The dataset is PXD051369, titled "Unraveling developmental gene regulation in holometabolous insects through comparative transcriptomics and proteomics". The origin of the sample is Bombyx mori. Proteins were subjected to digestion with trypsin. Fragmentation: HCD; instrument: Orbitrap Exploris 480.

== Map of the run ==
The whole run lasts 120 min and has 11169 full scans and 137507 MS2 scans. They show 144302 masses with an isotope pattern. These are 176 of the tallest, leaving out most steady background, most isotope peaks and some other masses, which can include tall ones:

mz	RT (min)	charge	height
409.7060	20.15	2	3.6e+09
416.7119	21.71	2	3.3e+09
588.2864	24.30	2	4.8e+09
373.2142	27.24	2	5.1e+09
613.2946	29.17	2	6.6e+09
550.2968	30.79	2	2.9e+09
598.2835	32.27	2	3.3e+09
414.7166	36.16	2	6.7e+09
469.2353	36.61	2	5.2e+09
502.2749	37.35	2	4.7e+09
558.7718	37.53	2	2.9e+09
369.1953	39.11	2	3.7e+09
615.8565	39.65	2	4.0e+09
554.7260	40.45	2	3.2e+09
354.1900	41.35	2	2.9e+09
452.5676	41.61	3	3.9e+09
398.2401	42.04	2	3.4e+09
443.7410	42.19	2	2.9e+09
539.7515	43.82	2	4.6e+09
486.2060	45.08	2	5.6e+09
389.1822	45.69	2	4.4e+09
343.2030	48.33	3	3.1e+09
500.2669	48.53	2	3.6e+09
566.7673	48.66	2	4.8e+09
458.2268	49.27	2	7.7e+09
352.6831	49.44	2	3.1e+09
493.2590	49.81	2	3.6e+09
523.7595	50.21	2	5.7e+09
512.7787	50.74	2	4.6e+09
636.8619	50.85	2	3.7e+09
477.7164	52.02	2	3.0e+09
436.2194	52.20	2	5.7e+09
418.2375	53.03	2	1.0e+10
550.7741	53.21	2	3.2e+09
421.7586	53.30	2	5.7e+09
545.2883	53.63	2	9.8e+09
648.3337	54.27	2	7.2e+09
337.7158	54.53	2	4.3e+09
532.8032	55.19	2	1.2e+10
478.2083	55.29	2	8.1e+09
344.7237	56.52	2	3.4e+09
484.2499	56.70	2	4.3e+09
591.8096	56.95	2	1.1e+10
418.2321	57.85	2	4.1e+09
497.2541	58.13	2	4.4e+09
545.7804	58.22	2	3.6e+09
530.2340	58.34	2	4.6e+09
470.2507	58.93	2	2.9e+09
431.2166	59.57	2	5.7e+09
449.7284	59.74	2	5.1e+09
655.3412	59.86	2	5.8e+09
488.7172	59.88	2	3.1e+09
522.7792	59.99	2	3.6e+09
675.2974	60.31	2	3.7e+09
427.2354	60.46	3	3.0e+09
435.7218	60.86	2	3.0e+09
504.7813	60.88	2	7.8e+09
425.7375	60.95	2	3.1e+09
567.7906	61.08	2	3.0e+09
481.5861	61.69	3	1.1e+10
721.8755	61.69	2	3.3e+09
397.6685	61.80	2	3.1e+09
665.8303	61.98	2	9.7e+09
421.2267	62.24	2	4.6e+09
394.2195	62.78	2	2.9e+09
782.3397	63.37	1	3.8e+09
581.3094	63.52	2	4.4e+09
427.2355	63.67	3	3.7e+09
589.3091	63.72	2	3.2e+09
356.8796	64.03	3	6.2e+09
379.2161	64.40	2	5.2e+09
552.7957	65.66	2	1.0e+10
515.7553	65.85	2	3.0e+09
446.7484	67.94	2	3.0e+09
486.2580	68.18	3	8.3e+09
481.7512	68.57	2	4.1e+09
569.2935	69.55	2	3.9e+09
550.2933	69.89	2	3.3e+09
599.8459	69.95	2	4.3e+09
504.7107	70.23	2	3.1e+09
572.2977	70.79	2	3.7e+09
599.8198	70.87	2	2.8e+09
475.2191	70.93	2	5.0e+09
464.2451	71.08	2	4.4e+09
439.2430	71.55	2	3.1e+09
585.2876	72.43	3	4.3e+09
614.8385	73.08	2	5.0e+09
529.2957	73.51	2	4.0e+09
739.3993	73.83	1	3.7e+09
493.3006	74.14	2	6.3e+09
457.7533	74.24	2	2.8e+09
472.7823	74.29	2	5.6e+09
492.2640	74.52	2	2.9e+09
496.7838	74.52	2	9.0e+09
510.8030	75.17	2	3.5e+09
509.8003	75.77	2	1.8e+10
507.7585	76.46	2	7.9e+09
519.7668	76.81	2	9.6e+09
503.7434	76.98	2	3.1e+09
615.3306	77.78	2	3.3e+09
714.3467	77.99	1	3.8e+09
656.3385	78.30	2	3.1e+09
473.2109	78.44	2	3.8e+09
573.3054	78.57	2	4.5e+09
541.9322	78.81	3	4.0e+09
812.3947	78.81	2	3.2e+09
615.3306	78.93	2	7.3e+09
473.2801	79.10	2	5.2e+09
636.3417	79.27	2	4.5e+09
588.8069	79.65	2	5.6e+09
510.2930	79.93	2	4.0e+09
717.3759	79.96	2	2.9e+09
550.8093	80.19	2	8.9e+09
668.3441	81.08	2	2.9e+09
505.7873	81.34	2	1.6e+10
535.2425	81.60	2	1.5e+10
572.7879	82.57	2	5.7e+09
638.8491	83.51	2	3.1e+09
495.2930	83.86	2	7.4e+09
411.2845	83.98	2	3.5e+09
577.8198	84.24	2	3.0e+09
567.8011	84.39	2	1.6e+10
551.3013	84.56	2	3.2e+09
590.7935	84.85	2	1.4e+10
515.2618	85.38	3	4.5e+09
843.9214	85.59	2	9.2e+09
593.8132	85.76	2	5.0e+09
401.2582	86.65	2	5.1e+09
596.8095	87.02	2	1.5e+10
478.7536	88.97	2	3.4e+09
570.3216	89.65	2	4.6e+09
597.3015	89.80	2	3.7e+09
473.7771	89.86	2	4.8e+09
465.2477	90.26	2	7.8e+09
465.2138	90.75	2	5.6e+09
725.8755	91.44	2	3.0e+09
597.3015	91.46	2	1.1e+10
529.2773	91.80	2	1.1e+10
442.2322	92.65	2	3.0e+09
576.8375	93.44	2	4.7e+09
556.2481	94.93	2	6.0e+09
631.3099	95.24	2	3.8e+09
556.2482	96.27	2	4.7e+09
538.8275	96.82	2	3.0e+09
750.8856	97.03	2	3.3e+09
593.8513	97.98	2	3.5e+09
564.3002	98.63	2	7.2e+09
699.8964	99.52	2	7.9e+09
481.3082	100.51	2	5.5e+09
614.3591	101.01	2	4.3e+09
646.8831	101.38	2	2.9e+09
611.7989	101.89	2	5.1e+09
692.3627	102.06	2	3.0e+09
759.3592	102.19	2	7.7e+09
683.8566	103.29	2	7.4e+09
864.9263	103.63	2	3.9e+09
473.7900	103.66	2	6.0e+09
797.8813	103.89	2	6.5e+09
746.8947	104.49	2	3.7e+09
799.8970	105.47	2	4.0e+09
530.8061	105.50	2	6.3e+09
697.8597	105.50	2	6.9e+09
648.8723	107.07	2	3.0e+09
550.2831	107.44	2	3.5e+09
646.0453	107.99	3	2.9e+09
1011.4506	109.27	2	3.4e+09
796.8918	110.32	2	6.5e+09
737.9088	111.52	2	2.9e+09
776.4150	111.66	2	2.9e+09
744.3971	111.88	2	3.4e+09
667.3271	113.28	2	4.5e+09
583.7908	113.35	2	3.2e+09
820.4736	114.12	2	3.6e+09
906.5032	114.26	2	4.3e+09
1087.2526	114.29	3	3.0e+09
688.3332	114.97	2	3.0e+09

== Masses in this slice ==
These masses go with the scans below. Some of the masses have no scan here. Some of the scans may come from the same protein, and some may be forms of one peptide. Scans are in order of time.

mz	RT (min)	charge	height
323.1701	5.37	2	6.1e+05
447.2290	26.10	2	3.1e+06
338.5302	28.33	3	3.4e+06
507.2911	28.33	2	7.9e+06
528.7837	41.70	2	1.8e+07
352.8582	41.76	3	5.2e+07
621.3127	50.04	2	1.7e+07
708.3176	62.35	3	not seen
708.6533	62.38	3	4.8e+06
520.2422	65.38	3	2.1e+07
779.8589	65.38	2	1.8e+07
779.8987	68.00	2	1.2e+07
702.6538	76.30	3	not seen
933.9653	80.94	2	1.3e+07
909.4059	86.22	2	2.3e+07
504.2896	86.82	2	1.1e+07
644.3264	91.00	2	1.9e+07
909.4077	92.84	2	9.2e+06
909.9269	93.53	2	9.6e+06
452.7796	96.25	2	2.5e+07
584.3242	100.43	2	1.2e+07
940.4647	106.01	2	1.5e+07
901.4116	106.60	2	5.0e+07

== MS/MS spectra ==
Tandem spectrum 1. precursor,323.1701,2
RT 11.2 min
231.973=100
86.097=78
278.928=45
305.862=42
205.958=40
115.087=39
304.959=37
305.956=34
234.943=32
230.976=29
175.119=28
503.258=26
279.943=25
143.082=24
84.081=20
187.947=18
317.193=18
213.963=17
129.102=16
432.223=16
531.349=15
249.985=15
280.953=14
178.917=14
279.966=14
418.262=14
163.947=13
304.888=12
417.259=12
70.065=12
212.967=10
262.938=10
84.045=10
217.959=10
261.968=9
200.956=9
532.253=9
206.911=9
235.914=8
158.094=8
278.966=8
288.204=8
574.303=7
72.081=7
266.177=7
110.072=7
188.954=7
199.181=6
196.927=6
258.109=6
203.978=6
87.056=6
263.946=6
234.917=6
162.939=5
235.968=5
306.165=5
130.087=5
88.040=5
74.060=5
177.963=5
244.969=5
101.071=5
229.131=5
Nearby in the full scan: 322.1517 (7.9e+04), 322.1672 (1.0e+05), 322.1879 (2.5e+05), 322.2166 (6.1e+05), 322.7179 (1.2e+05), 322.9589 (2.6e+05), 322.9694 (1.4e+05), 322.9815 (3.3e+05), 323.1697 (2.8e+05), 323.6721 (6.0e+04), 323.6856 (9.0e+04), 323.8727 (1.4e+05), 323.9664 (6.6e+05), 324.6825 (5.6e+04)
Candidate: unknown

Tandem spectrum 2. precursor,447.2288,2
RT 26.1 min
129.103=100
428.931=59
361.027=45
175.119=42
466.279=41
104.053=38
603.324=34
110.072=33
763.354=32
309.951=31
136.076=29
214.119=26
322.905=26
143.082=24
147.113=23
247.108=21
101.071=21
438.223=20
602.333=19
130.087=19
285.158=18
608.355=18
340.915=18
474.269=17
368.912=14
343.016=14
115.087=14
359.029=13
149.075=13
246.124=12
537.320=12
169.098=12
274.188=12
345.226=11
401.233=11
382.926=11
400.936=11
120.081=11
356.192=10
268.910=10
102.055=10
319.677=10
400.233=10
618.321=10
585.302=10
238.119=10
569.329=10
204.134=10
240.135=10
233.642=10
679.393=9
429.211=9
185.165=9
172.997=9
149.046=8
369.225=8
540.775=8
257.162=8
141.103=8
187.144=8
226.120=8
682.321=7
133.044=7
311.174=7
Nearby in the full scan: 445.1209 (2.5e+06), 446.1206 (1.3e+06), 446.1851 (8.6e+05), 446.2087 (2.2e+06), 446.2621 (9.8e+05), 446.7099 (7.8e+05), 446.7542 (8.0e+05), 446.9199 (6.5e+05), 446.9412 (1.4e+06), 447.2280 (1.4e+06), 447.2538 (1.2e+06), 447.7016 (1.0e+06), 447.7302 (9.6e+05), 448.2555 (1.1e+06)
Candidate: QYQEAVR
Certainty: 90%
Source protein: C2 domain-containing protein (A0A8R2C7J3)
Peak identities:
101.07: a1
102.06: imm(E)
136.08: imm(Y)
175.12: y1
257.16: y2-17
274.19: y2
345.23: y3
438.22: precursor-18^2+
474.27: y4
585.30: y5-17
602.33: y5

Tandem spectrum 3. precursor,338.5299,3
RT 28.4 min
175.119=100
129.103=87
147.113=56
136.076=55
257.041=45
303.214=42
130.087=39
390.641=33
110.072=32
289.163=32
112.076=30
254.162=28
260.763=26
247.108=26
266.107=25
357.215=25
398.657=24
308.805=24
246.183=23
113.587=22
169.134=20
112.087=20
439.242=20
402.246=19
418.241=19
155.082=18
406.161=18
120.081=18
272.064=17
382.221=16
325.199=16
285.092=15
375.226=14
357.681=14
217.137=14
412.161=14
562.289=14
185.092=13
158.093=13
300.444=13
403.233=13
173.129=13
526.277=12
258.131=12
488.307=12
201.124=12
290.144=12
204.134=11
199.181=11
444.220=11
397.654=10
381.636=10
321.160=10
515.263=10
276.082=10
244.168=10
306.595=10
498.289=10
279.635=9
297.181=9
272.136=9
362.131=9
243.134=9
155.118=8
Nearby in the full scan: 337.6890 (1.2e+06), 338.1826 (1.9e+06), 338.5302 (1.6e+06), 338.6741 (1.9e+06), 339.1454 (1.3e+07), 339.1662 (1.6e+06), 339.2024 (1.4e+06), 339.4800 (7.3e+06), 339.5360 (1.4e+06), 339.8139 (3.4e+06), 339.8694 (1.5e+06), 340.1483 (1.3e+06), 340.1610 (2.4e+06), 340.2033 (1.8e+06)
Candidate: RPAGGSLEVK
Certainty: 99%
Source protein: C2 domain-containing protein (A0A8R2C7J3)
Peak identities:
112.09: imm(R-17)
129.10: y1-18
130.09: y1-17
147.11: y1
246.18: y2
254.16: b2
325.20: b3
357.22: y3-18
375.23: y3
382.22: b4
439.24: b5
488.31: y4
526.28: b6

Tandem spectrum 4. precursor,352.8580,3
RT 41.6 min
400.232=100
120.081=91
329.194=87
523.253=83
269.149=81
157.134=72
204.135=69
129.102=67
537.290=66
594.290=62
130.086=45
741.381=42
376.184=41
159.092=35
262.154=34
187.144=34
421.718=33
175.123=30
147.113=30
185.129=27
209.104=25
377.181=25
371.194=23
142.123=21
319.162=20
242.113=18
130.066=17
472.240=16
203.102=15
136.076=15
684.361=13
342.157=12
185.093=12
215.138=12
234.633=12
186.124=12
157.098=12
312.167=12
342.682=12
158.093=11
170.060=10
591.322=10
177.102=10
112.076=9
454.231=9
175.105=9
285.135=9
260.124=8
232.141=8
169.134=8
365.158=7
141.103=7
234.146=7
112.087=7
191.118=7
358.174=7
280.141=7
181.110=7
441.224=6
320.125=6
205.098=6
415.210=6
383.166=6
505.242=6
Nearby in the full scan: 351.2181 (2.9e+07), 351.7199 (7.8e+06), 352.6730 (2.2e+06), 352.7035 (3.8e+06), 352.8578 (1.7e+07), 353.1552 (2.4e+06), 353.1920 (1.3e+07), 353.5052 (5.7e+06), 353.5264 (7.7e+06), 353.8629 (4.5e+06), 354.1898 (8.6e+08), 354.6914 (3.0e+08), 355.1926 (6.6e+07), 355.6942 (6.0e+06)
Candidate: ITTGFHAPGR
Certainty: 99%
Source protein: Neprilysin-2 (692506, A0A8R2C805)
Peak identities:
112.09: imm(R-17)
120.08: imm(F)
158.09: y1-17
187.14: a2
215.14: b2
232.14: y2
242.11: internal TTG-18
260.12: internal TTG
269.15: y5^2+
312.17: y3-17
329.19: y3
342.16: internal GFH
342.68: y6^2+
371.19: y7^2+
400.23: y4
421.72: y8^2+
472.24: y9^2+
537.29: y5
684.36: y6
741.38: y7

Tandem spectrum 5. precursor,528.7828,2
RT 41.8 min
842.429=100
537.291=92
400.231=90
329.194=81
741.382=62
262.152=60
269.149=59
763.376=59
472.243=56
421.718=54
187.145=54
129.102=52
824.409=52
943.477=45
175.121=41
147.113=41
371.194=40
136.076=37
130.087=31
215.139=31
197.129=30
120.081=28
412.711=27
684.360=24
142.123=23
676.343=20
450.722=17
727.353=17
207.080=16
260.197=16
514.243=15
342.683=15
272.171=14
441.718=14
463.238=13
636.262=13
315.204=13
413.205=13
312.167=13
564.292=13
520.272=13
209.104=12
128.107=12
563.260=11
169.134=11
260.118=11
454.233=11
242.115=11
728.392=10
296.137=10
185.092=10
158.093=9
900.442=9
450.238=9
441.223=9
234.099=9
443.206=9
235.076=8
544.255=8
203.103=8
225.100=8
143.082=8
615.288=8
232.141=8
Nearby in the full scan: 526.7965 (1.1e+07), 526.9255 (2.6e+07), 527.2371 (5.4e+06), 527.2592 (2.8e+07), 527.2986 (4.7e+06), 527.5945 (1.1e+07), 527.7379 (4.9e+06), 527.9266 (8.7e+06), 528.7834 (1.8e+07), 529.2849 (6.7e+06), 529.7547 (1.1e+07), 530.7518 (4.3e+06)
Same neutral mass as scan 4, at another charge and at about the same time. Recurring here: scan 4's y5, y5^2+, y6, y6^2+, y7, y7^2+, y8^2+ and y9^2+.
Candidate: ITTGFHAPGR
Certainty: 99%
Source protein: Neprilysin-2 (692506, A0A8R2C805)
Peak identities:
120.08: imm(F)
158.09: y1-17
175.12: y1
185.09: internal TT-18
187.15: a2
197.13: b2-18
203.10: internal TT
209.10: internal HA
215.14: b2
232.14: y2
269.15: y5^2+
312.17: y3-17
329.19: y3
342.68: y6^2+
371.19: y7^2+
400.23: y4
412.71: y8-18^2+
413.21: y8-17^2+
421.72: y8^2+
443.21: internal TGFH
463.24: y9-18^2+
472.24: y9^2+
537.29: y5
684.36: y6
741.38: y7
842.43: y8
943.48: y9
Likely also present: GTHSLWDSR [z=2] - y2 262.15, b3 296.14, y4 563.26, y5 676.34, y6 763.38

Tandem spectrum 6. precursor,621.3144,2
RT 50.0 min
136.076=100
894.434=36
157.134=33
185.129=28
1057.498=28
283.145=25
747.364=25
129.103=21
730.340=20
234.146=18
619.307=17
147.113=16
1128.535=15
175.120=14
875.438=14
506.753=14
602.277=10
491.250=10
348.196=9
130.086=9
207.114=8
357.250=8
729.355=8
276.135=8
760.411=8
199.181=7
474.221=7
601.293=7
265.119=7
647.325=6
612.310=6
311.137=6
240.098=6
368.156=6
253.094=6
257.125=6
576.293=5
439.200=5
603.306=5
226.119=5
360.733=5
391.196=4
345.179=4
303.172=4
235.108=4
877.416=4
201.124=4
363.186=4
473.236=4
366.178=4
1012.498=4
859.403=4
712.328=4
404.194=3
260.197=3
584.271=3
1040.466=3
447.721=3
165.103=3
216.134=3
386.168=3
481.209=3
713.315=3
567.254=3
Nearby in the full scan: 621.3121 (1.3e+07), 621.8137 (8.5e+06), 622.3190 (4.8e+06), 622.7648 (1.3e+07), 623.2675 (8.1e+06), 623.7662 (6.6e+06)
Candidate: LAYFQQQESK
Certainty: 99%
Source protein: C2 domain-containing protein (A0A8R2C7J3)
Peak identities:
129.10: y1-18
130.09: y1-17
136.08: imm(Y)
147.11: y1
157.13: a2
185.13: b2
207.11: internal AY-28
216.13: y2-18
234.15: y2
235.11: internal AY
257.13: internal QQ
276.14: internal FQ
345.18: y3-18
348.20: b3
363.19: y3
368.16: internal QQE-18
386.17: internal QQE
404.19: internal FQQ
439.20: internal YFQ
447.72: y7^2+
473.24: y4-18
474.22: y4-17
491.25: y4
567.25: internal YFQQ
601.29: y5-18
602.28: y5-17
612.31: precursor-18^2+
619.31: y5
729.36: y6-18
730.34: y6-17
747.36: y6
877.42: y7-17
894.43: y7
1040.47: y8-17
1057.50: y8
1128.54: y9

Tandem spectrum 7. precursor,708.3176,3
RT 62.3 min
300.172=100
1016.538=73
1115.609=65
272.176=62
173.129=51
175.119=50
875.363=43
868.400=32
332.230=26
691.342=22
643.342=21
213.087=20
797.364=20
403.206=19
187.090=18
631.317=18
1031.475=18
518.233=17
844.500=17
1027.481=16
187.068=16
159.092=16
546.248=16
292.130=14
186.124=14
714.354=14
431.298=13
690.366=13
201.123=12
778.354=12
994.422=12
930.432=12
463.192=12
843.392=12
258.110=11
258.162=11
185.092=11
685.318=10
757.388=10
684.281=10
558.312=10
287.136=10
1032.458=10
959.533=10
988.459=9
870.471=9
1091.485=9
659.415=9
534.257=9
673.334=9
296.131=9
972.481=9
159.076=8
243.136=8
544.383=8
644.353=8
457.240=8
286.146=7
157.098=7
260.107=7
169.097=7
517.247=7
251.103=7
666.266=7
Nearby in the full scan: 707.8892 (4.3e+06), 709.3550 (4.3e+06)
Candidate: ADAMASHIAYPSEM(+15.99)LDNNR at M+1
Certainty: 99%
Source protein: Neprilysin-2 (692506, A0A8R2C805)
Peak identities:
159.08: a2
175.12: y1
251.10: y4-17^2+
258.11: b3
403.21: y3
518.23: y4
546.25: y9^2+
631.32: y5
666.27: b7-18
684.28: b7
714.35: y6-64
778.35: y6
797.36: b8
868.40: b9
930.43: y8-64
994.42: y8
1027.48: y9-64
1031.48: b10
1091.49: y9

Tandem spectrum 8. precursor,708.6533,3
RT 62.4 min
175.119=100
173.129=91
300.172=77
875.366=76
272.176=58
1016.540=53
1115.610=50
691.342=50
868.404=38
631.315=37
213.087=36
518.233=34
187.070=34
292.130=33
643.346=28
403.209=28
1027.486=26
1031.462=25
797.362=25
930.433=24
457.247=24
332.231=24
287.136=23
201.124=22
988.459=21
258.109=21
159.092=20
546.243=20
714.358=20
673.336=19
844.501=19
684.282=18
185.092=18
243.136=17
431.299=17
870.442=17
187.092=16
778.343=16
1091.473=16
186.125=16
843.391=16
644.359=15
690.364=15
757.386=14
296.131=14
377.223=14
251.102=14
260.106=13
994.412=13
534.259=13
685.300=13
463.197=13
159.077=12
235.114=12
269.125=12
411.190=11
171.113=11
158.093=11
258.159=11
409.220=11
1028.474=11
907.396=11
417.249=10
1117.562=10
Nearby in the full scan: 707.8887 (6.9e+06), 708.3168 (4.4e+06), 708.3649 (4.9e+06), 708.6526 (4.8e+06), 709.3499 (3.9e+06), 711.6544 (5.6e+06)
Candidate: ADAMASHIAYPSEM(+15.99)LDNNR at M+2
Certainty: 99%
Source protein: Neprilysin-2 (692506, A0A8R2C805)
Peak identities:
158.09: y1-17
159.08: a2
175.12: y1
187.07: b2
258.11: b3
403.21: y3
409.22: internal ASHI
518.23: y4
546.24: y9^2+
631.32: y5
684.28: b7
714.36: y6-64
778.34: y6
797.36: b8
843.39: y7-64
868.40: b9
907.40: y7
930.43: y8-64
1027.49: y9-64
1031.46: b10
1091.47: y9

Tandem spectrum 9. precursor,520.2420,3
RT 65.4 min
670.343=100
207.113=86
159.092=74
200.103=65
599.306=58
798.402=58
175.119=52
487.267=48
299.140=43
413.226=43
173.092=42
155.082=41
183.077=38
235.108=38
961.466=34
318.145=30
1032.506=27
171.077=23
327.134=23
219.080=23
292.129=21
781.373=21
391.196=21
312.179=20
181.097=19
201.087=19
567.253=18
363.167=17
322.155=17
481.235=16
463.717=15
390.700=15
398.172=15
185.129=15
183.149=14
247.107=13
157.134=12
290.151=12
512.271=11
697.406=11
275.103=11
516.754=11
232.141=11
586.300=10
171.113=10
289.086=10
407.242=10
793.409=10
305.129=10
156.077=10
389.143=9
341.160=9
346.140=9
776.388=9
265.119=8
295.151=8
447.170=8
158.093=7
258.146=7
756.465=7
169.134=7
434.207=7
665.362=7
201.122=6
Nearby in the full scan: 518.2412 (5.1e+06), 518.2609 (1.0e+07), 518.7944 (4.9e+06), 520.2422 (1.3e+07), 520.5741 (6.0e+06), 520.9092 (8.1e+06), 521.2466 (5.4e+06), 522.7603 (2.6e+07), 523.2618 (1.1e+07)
Candidate: EAYYAYQAWTHR
Certainty: 99%
Source protein: Neprilysin-2 (692506, A0A8R2C805)
Peak identities:
158.09: y1-17
159.09: imm(W)
173.09: a2
175.12: y1
183.08: b2-18
200.10: internal QA
201.09: b2
207.11: internal AY-28
235.11: internal AY
292.13: internal YQ
295.15: y2-17
299.14: internal YY-28
312.18: y2
327.13: internal YY
346.14: b3-18
363.17: internal AYQ
390.70: y6-18^2+
398.17: internal AYY
413.23: y3
434.21: internal AYQA
481.24: y7^2+
516.75: y8^2+
599.31: y4
670.34: y5
781.37: y6-17
798.40: y6
961.47: y7
1032.51: y8

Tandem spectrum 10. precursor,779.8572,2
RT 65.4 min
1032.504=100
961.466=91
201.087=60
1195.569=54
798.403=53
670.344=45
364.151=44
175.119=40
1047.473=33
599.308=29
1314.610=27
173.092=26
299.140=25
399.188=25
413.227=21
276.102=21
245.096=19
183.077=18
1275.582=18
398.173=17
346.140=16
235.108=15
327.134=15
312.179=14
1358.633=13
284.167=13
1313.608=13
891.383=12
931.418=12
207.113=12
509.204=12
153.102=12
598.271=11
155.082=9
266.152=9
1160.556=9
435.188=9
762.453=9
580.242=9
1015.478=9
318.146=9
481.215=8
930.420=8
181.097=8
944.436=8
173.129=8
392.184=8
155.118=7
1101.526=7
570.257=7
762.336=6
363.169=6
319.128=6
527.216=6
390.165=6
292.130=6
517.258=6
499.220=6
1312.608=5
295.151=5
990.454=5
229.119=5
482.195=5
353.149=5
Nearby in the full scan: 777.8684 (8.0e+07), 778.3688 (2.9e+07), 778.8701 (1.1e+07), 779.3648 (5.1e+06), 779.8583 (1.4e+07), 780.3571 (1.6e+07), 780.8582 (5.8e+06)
The same neutral mass as scan 9, at another charge and at about the same time. The peaks in common include scan 9's y1, y2, y3, y4, y5, y6, y7 and y8.
Candidate: EAYYAYQAWTHR
Certainty: 99%
Source protein: Neprilysin-2 (692506, A0A8R2C805)
Peak identities:
173.09: a2
175.12: y1
183.08: b2-18
201.09: b2
207.11: internal AY-28
235.11: internal AY
292.13: internal YQ
295.15: y2-17
299.14: internal YY-28
312.18: y2
327.13: internal YY
346.14: b3-18
363.17: internal AYQ
364.15: b3
398.17: internal AYY
413.23: y3
499.22: a4
509.20: b4-18
527.22: b4
580.24: b5-18
599.31: y4
670.34: y5
798.40: y6
944.44: y7-17
961.47: y7
1015.48: y8-17
1032.50: y8
1195.57: y9
1358.63: y10

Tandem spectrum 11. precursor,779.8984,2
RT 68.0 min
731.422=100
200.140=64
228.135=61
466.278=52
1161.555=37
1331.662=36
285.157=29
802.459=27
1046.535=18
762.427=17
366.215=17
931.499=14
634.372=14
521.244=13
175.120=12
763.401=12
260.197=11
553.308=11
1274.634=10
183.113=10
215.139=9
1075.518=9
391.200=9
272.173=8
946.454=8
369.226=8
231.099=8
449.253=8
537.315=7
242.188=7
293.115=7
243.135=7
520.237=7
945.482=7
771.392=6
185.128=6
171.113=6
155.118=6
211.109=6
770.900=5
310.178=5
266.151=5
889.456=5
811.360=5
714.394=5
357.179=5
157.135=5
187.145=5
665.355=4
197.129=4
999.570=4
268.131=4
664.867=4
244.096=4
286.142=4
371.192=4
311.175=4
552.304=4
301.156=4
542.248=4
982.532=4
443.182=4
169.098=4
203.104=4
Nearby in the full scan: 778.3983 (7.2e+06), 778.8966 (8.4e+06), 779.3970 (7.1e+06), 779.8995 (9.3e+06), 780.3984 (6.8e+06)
Candidate: NLGLDDEAPPAPPPR
Certainty: 99%
Source protein: C2 domain-containing protein (A0A8R2C7J3)
Peak identities:
169.10: internal AP
171.11: internal LG
175.12: y1
200.14: a2
211.11: b2-17
228.14: b2
266.15: internal APP
268.13: b3-17
272.17: y2
285.16: b3
286.14: internal GLD
366.22: y7^2+
369.23: y3
449.25: y4-17
466.28: y4
537.32: y5
634.37: y6
714.39: y7-17
731.42: y7
770.90: precursor-18^2+
771.39: precursor-17^2+
802.46: y8
931.50: y9
1046.54: y10
1075.52: b11-18
1161.56: y11
1274.63: y12
1331.66: y13

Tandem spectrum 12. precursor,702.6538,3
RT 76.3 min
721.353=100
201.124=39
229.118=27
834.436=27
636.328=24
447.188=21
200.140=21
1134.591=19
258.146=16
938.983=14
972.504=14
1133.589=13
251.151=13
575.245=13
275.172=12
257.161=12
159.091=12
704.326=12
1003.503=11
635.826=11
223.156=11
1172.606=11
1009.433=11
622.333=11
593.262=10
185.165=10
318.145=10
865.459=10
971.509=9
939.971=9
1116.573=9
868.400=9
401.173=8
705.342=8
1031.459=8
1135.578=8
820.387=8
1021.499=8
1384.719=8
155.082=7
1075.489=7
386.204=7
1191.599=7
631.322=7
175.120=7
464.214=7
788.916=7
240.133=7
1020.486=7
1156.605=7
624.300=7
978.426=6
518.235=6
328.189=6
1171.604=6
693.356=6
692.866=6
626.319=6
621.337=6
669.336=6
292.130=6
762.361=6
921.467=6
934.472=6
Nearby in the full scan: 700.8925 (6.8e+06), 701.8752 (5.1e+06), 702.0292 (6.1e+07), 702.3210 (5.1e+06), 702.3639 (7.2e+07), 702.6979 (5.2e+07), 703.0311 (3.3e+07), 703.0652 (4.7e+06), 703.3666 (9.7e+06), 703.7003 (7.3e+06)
Candidate: ADAMASHIAYPSEMLDNNR
Certainty: 90%
Source protein: Neprilysin-2 (692506, A0A8R2C805)
Peak identities:
175.12: y1
518.24: y4
631.32: y5
762.36: y6
868.40: b9
978.43: y8
1009.43: y18-17^2+
1031.46: b10
1075.49: y9
Likely also present: VEGDKYQISIHLPGYEQK [z=3] - b2 229.12, y2 275.17, y5 624.30, y6 721.35, b7 820.39, y7 834.44, b10 1133.59

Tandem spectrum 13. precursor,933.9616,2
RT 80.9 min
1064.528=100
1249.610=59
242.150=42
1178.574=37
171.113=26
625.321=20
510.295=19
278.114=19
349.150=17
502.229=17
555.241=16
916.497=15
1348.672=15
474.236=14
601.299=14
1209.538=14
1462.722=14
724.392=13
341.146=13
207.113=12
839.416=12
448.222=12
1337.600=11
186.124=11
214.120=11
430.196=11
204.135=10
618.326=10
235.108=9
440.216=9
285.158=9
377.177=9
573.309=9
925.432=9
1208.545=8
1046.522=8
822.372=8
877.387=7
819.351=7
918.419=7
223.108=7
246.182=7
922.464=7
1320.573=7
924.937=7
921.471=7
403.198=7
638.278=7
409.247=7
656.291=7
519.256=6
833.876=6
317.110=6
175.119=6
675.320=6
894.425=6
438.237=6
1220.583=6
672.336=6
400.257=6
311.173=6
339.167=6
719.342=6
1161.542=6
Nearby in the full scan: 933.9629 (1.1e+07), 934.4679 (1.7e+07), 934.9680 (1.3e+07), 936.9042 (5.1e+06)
Candidate: GIAYNVANPQDVDTYVK
Certainty: 90%
Source protein: C2 domain-containing protein (A0A8R2C7J3)
Peak identities:
171.11: b2
186.12: internal NV-28
207.11: internal AY-28
214.12: internal NV
235.11: internal AY
242.15: b3
246.18: y2
278.11: internal YN
285.16: internal NVA
341.15: internal PQD
349.15: internal AYN
409.25: y3
440.22: internal PQDV
448.22: internal AYNV
502.23: b5-17
510.30: y4
519.26: b5
555.24: internal PQDVD
601.30: b6-17
618.33: b6
625.32: y5
656.29: internal PQDVDT
672.34: b7-17
724.39: y6
839.42: y7
1046.52: y9-18
1064.53: y9
1161.54: y10-17
1178.57: y10
1249.61: y11
1348.67: y12
1462.72: y13

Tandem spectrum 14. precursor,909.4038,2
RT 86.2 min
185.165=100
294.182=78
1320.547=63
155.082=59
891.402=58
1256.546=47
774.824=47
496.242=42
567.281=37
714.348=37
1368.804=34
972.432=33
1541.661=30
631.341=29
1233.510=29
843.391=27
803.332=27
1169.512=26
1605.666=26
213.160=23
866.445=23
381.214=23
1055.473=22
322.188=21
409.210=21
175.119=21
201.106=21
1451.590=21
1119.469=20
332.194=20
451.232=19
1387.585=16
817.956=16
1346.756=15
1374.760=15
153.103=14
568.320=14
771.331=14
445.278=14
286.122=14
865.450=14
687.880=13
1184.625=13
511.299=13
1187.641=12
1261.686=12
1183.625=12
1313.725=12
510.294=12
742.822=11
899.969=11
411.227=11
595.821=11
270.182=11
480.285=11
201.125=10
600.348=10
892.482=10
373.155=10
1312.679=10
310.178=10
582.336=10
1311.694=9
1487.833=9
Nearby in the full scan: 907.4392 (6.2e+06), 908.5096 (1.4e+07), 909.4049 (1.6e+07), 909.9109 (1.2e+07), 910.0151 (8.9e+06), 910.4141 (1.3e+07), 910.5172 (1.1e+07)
Candidate: VIGPMSNM(+15.99)EEFASDFK
Certainty: 90%
Source protein: Neprilysin-2 (692506, A0A8R2C805)
Peak identities:
155.08: internal GP
185.17: a2
213.16: b2
270.18: b3
286.12: internal GPM
294.18: y2
373.16: internal GPMS
409.21: y3
496.24: y4
567.28: y5
714.35: y6
742.82: y13-64^2+
771.33: y14-64^2+
774.82: y13^2+
803.33: y14^2+
843.39: y7
972.43: y8
1055.47: y9-64
1119.47: y9
1169.51: y10-64
1233.51: y10
1256.55: y11-64
1320.55: y11
1387.59: y12-64
1451.59: y12
1541.66: y14-64
1605.67: y14
Likely also present: ALHEPERPFLAILGGAK [z=2] - b3 322.19, y4 332.19, y5 445.28, b4 451.23, y13 1368.80, b12 1374.76, b13 1487.83

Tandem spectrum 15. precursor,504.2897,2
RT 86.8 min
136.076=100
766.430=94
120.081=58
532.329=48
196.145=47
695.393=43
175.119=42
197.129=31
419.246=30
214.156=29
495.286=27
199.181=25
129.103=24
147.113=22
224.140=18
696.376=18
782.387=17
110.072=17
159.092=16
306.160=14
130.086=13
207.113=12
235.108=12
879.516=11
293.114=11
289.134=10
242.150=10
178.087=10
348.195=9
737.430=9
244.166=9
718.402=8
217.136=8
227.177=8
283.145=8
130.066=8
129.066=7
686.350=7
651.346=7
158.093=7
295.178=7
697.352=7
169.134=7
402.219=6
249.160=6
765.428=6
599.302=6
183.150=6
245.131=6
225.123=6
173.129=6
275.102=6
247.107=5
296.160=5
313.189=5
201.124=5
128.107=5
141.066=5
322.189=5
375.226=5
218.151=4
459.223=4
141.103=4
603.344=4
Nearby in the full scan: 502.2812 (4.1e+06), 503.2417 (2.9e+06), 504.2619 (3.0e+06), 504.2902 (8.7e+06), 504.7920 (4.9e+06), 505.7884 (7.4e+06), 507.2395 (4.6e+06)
Candidate: QLAYLLMR
Certainty: 99%
Source protein: C2 domain-containing protein (A0A8R2C7J3)
Peak identities:
136.08: imm(Y)
158.09: y1-17
175.12: y1
199.18: internal LL-28
207.11: internal AY-28
214.16: a2
217.14: internal LM-28
224.14: b2-18
225.12: b2-17
227.18: internal LL
235.11: internal AY
242.15: b2
245.13: internal LM
289.13: y2-17
295.18: b3-18
296.16: b3-17
306.16: y2
313.19: b3
348.20: internal LAY
402.22: y3-17
419.25: y3
459.22: b4-17
495.29: precursor-18^2+
532.33: y4
695.39: y5
766.43: y6
879.52: y7

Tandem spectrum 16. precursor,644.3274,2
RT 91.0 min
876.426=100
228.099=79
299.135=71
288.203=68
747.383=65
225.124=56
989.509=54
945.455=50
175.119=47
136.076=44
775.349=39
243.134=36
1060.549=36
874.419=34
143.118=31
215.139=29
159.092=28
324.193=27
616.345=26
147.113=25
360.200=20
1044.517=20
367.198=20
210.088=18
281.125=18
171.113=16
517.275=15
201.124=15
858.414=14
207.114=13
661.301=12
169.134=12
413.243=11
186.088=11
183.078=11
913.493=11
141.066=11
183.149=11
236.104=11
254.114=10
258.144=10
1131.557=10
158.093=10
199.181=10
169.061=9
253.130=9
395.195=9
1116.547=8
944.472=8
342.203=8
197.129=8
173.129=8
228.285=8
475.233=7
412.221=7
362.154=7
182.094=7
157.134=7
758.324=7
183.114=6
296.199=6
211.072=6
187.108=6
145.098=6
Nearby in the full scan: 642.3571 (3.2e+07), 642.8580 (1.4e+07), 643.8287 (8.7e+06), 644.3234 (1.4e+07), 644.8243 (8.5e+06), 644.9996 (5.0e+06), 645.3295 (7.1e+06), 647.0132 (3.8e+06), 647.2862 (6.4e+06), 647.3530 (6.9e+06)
Candidate: (+42.01)-ANALEMVNDIR
Certainty: 65%
Source protein: Neprilysin-2 (692506, A0A8R2C805), if the peptide is right
Peak identities:
158.09: y1-17
175.12: y1
186.09: internal NA
210.09: b2-18
211.07: b2-17
215.14: internal LE-28
225.12: internal LE-18
228.10: b2
243.13: internal LE
281.13: b3-18
288.20: y2
299.14: b3
395.20: b4-17
412.22: b4
517.28: y4
616.35: y5
747.38: y6
858.41: y7-18
876.43: y7
989.51: y8
1060.55: y9

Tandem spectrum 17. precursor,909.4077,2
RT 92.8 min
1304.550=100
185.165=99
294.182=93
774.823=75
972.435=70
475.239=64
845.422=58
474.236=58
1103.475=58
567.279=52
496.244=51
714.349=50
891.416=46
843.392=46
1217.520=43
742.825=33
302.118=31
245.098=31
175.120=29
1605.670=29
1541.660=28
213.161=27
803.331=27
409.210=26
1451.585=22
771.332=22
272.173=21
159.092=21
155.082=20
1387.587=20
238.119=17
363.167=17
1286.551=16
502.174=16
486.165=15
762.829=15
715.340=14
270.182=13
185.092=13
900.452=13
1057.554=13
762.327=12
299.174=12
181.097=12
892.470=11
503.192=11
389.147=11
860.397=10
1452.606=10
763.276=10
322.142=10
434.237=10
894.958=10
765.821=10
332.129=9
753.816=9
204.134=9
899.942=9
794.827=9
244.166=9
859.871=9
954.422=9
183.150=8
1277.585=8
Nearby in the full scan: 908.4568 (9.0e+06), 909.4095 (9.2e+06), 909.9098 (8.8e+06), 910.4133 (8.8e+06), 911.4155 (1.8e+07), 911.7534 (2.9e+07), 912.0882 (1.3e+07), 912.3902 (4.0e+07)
The same precursor as scan 14, but 7 min later. A modification may sit on another residue here, which would move the fragments between the two sites. Shared peaks include scan 14's y5, y6, y7, y8, y12, y13^2+, y14 and y14^2+.
Candidate: VIGPM(+15.99)SNMEEFASDFK
Certainty: 99%
Source protein: Neprilysin-2 (692506, A0A8R2C805)
Peak identities:
155.08: internal GP
185.17: a2
213.16: b2
245.10: internal PM(+15.99)
270.18: b3
294.18: y2
302.12: internal GPM(+15.99)
332.13: internal PM(+15.99)S
389.15: internal GPM(+15.99)S
409.21: y3
496.24: y4
567.28: y5
714.35: y6
715.34: b7
742.83: y13-64^2+
765.82: y13-18^2+
771.33: y14-64^2+
774.82: y13^2+
794.83: y14-17^2+
803.33: y14^2+
843.39: y7
859.87: y15^2+
954.42: y8-18
972.44: y8
1103.48: y9
1217.52: y10
1286.55: y11-18
1304.55: y11
1387.59: y12-64
1451.59: y12
1541.66: y14-64
1605.67: y14

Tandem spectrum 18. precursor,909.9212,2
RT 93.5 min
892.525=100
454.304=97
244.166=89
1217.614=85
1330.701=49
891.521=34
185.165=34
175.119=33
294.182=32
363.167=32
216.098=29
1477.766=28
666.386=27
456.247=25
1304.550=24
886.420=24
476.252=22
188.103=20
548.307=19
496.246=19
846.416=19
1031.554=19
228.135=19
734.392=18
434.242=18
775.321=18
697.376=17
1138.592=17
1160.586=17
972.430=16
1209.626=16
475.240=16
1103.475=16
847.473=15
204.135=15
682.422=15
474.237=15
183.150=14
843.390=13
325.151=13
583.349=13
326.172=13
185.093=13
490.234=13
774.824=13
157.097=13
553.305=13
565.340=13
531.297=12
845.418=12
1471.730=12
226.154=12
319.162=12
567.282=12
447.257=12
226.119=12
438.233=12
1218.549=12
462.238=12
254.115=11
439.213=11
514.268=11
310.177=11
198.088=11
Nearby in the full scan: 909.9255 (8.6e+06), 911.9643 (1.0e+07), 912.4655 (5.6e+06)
Candidate: VIGPM(+15.99)SNMEEFASDFK at M+1
Certainty: 85%
Source protein: Neprilysin-2 (692506, A0A8R2C805)
Peak identities:
185.17: a2
294.18: y2
496.25: y4
514.27: b5
567.28: y5
774.82: y13^2+
775.32: y13^2+ isotope
843.39: y7
972.43: y8
1103.48: y9
1304.55: y11

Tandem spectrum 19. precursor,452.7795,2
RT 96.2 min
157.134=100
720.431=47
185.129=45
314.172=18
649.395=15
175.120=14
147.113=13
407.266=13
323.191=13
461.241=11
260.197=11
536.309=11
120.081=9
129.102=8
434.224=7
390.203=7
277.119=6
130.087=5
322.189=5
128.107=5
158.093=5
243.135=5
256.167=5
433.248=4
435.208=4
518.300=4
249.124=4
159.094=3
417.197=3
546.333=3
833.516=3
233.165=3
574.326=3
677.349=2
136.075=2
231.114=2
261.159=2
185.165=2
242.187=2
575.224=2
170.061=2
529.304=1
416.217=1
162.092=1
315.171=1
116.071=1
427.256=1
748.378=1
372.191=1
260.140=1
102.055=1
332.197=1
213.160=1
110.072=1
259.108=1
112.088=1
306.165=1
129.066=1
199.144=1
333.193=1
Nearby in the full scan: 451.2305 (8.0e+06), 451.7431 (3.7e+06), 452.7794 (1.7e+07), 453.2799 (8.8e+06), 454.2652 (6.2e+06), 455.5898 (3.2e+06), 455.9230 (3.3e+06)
Candidate: ALALEFLK
Certainty: 99%
Source protein: C2 domain-containing protein (A0A8R2C7J3)
Peak identities:
102.06: imm(E)
120.08: imm(F)
129.10: y1-18
130.09: y1-17
147.11: y1
157.13: a2
185.13: b2
233.17: internal FL-28
242.19: y2-18
243.14: internal LE
249.12: internal EF-28
256.17: b3
259.11: internal EF-18
260.20: y2
261.16: internal FL
277.12: internal EF
314.17: internal ALE
372.19: internal LEF-18
390.20: internal LEF
407.27: y3
427.26: internal LALE
461.24: internal ALEF
518.30: y4-18
536.31: y4
649.40: y5
720.43: y6
833.52: y7

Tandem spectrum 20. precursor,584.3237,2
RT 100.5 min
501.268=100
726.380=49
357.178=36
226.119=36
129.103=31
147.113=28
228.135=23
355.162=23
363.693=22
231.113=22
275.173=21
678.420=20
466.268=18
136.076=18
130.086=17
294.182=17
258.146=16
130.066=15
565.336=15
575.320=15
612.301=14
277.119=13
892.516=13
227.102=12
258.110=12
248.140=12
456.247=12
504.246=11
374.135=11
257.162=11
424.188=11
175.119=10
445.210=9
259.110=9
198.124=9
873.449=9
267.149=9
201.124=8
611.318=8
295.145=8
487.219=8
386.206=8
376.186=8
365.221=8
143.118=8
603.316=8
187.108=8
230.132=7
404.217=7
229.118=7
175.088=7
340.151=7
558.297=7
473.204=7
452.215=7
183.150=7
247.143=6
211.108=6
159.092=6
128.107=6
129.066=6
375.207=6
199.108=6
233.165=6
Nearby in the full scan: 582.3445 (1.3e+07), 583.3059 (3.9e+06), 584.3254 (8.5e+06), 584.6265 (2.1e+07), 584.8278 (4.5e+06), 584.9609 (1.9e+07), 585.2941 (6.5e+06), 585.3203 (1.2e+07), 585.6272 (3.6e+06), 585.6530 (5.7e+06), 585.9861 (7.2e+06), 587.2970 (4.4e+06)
Candidate: QFDVLVTAFK
Certainty: 99%
Source protein: C2 domain-containing protein (A0A8R2C7J3)
Peak identities:
129.10: y1-18
130.09: y1-17
147.11: y1
248.14: a2
259.11: b2-17
294.18: y2
365.22: y3
374.14: b3-17
466.27: y4
473.20: b4-17
565.34: y5
575.32: precursor-18^2+
603.32: b5
678.42: y6
892.52: y8
Likely also present: VQEVFFEFPQPEQK [z=3] - b2 228.14, y2 275.17, b3 357.18, y3 404.22, b4 456.25, y4 501.27, y6 726.38, y7 873.45

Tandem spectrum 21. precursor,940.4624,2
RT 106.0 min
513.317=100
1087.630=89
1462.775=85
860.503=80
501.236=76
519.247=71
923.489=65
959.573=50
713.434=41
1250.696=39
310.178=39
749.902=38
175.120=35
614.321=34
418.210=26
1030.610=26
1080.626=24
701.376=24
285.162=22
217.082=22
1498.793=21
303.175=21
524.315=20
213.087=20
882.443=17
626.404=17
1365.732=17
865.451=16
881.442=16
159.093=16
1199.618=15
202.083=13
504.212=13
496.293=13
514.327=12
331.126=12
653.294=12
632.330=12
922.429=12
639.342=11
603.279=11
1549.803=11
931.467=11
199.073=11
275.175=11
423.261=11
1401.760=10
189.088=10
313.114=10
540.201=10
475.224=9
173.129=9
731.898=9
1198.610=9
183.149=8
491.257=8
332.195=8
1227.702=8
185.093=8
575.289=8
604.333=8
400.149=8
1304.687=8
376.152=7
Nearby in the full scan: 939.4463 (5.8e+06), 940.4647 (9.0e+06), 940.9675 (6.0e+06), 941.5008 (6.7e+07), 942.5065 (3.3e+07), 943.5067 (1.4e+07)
Candidate: DTNSPDYGAVFSLPIQR
Certainty: 99%
Source protein: C2 domain-containing protein (A0A8R2C7J3)
Peak identities:
175.12: y1
185.09: internal SP
189.09: a2
199.07: b2-18
202.08: internal NS
213.09: internal PD
217.08: b2
313.11: b3-18
331.13: b3
376.15: internal PDY
400.15: b4-18
496.29: y4-17
504.21: internal PDYGA
513.32: y4
603.28: internal PDYGAV
626.40: y5
713.43: y6
731.90: y13^2+
860.50: y7
931.47: precursor-18^2+
959.57: y8
1030.61: y9
1087.63: y10
1250.70: y11
1365.73: y12
1462.78: y13
1549.80: y14

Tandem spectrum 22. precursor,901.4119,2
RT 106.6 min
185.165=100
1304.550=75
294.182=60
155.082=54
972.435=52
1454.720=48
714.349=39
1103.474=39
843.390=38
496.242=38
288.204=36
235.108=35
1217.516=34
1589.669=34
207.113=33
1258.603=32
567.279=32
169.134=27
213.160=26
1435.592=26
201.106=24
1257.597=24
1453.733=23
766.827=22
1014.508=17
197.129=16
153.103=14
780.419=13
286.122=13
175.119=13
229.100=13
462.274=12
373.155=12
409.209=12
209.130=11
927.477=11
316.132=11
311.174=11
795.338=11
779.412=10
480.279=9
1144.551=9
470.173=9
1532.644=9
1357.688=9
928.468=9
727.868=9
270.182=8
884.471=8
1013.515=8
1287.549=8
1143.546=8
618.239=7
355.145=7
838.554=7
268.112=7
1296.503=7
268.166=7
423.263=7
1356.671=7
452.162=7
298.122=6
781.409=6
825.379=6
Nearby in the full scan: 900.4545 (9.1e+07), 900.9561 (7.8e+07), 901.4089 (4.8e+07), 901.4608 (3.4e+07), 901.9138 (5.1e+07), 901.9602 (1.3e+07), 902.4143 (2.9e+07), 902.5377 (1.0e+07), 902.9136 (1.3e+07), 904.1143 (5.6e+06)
Against scan 14, this peptide measures about 15.98 Da lighter. Shared peaks include scan 14's b3, y2, y3, y4, y5, y6, y7 and y8. Moved by the same mass, divided by the ion's charge: scan 14's y9 to 1103.47, y10 to 1217.52, y11 to 1304.55, y12 to 1435.59, y13^2+ to 766.83.
Candidate: VIGPMSNMEEFASDFK
Certainty: 99%
Source protein: Neprilysin-2 (692506, A0A8R2C805)
Peak identities:
155.08: internal GP
185.17: a2
201.11: internal PM-28
213.16: b2
229.10: internal PM
268.17: internal IGP
270.18: b3
286.12: internal GPM
294.18: y2
298.12: internal PMS-18
316.13: internal PMS
373.16: internal GPMS
409.21: y3
496.24: y4
567.28: y5
714.35: y6
766.83: y13^2+
795.34: y14^2+
825.38: y7-18
843.39: y7
972.44: y8
1103.47: y9
1217.52: y10
1304.55: y11
1435.59: y12
1532.64: y13
1589.67: y14

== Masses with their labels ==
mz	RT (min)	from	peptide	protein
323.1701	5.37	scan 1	not assigned	-
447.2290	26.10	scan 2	QYQEAVR	C2 domain-containing protein (A0A8R2C7J3)
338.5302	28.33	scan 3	RPAGGSLEVK	C2 domain-containing protein (A0A8R2C7J3)
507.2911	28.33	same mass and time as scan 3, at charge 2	RPAGGSLEVK	C2 domain-containing protein (A0A8R2C7J3)
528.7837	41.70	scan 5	ITTGFHAPGR	Neprilysin-2 (A0A8R2C805)
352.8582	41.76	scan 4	ITTGFHAPGR	Neprilysin-2 (A0A8R2C805)
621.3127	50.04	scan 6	LAYFQQQESK	C2 domain-containing protein (A0A8R2C7J3)
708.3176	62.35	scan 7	ADAMASHIAYPSEM(+15.99)LDNNR at M+1	Neprilysin-2 (A0A8R2C805)
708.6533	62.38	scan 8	ADAMASHIAYPSEM(+15.99)LDNNR at M+2	Neprilysin-2 (A0A8R2C805)
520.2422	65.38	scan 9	EAYYAYQAWTHR	Neprilysin-2 (A0A8R2C805)
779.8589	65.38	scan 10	EAYYAYQAWTHR	Neprilysin-2 (A0A8R2C805)
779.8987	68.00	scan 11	NLGLDDEAPPAPPPR	C2 domain-containing protein (A0A8R2C7J3)
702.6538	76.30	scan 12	ADAMASHIAYPSEMLDNNR	Neprilysin-2 (A0A8R2C805)
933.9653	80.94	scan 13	GIAYNVANPQDVDTYVK	C2 domain-containing protein (A0A8R2C7J3)
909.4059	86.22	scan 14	VIGPMSNM(+15.99)EEFASDFK	Neprilysin-2 (A0A8R2C805)
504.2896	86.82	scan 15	QLAYLLMR	C2 domain-containing protein (A0A8R2C7J3)
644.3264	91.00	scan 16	(+42.01)-ANALEMVNDIR (uncertain)	Neprilysin-2 (A0A8R2C805), if the peptide is right
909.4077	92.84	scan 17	VIGPM(+15.99)SNMEEFASDFK	Neprilysin-2 (A0A8R2C805)
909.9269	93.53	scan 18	VIGPM(+15.99)SNMEEFASDFK at M+1	Neprilysin-2 (A0A8R2C805)
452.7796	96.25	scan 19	ALALEFLK	C2 domain-containing protein (A0A8R2C7J3)
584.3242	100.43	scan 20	QFDVLVTAFK	C2 domain-containing protein (A0A8R2C7J3)
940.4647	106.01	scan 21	DTNSPDYGAVFSLPIQR	C2 domain-containing protein (A0A8R2C7J3)
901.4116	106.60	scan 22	VIGPMSNMEEFASDFK	Neprilysin-2 (A0A8R2C805)

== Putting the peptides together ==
- Scans 2, 3, 6, 11, 13, 15, 19, 20 and 21: 9 peptides of C2 domain-containing protein (A0A8R2C7J3). These scans cover residues 99-113, 291-298, 302-311, 374-383, 402-408, 472-479, 654-670, 690-706 and 773-782 of its 806 residues.
- Scans 4, 5, 7, 8, 9, 10, 12, 14, 17, 18 and 22: 4 peptides of Neprilysin-2 (692506, A0A8R2C805). These scans cover residues 514-532, 698-709, 749-758 and 761-776 of its 792 residues. Scan 16 may belong here too.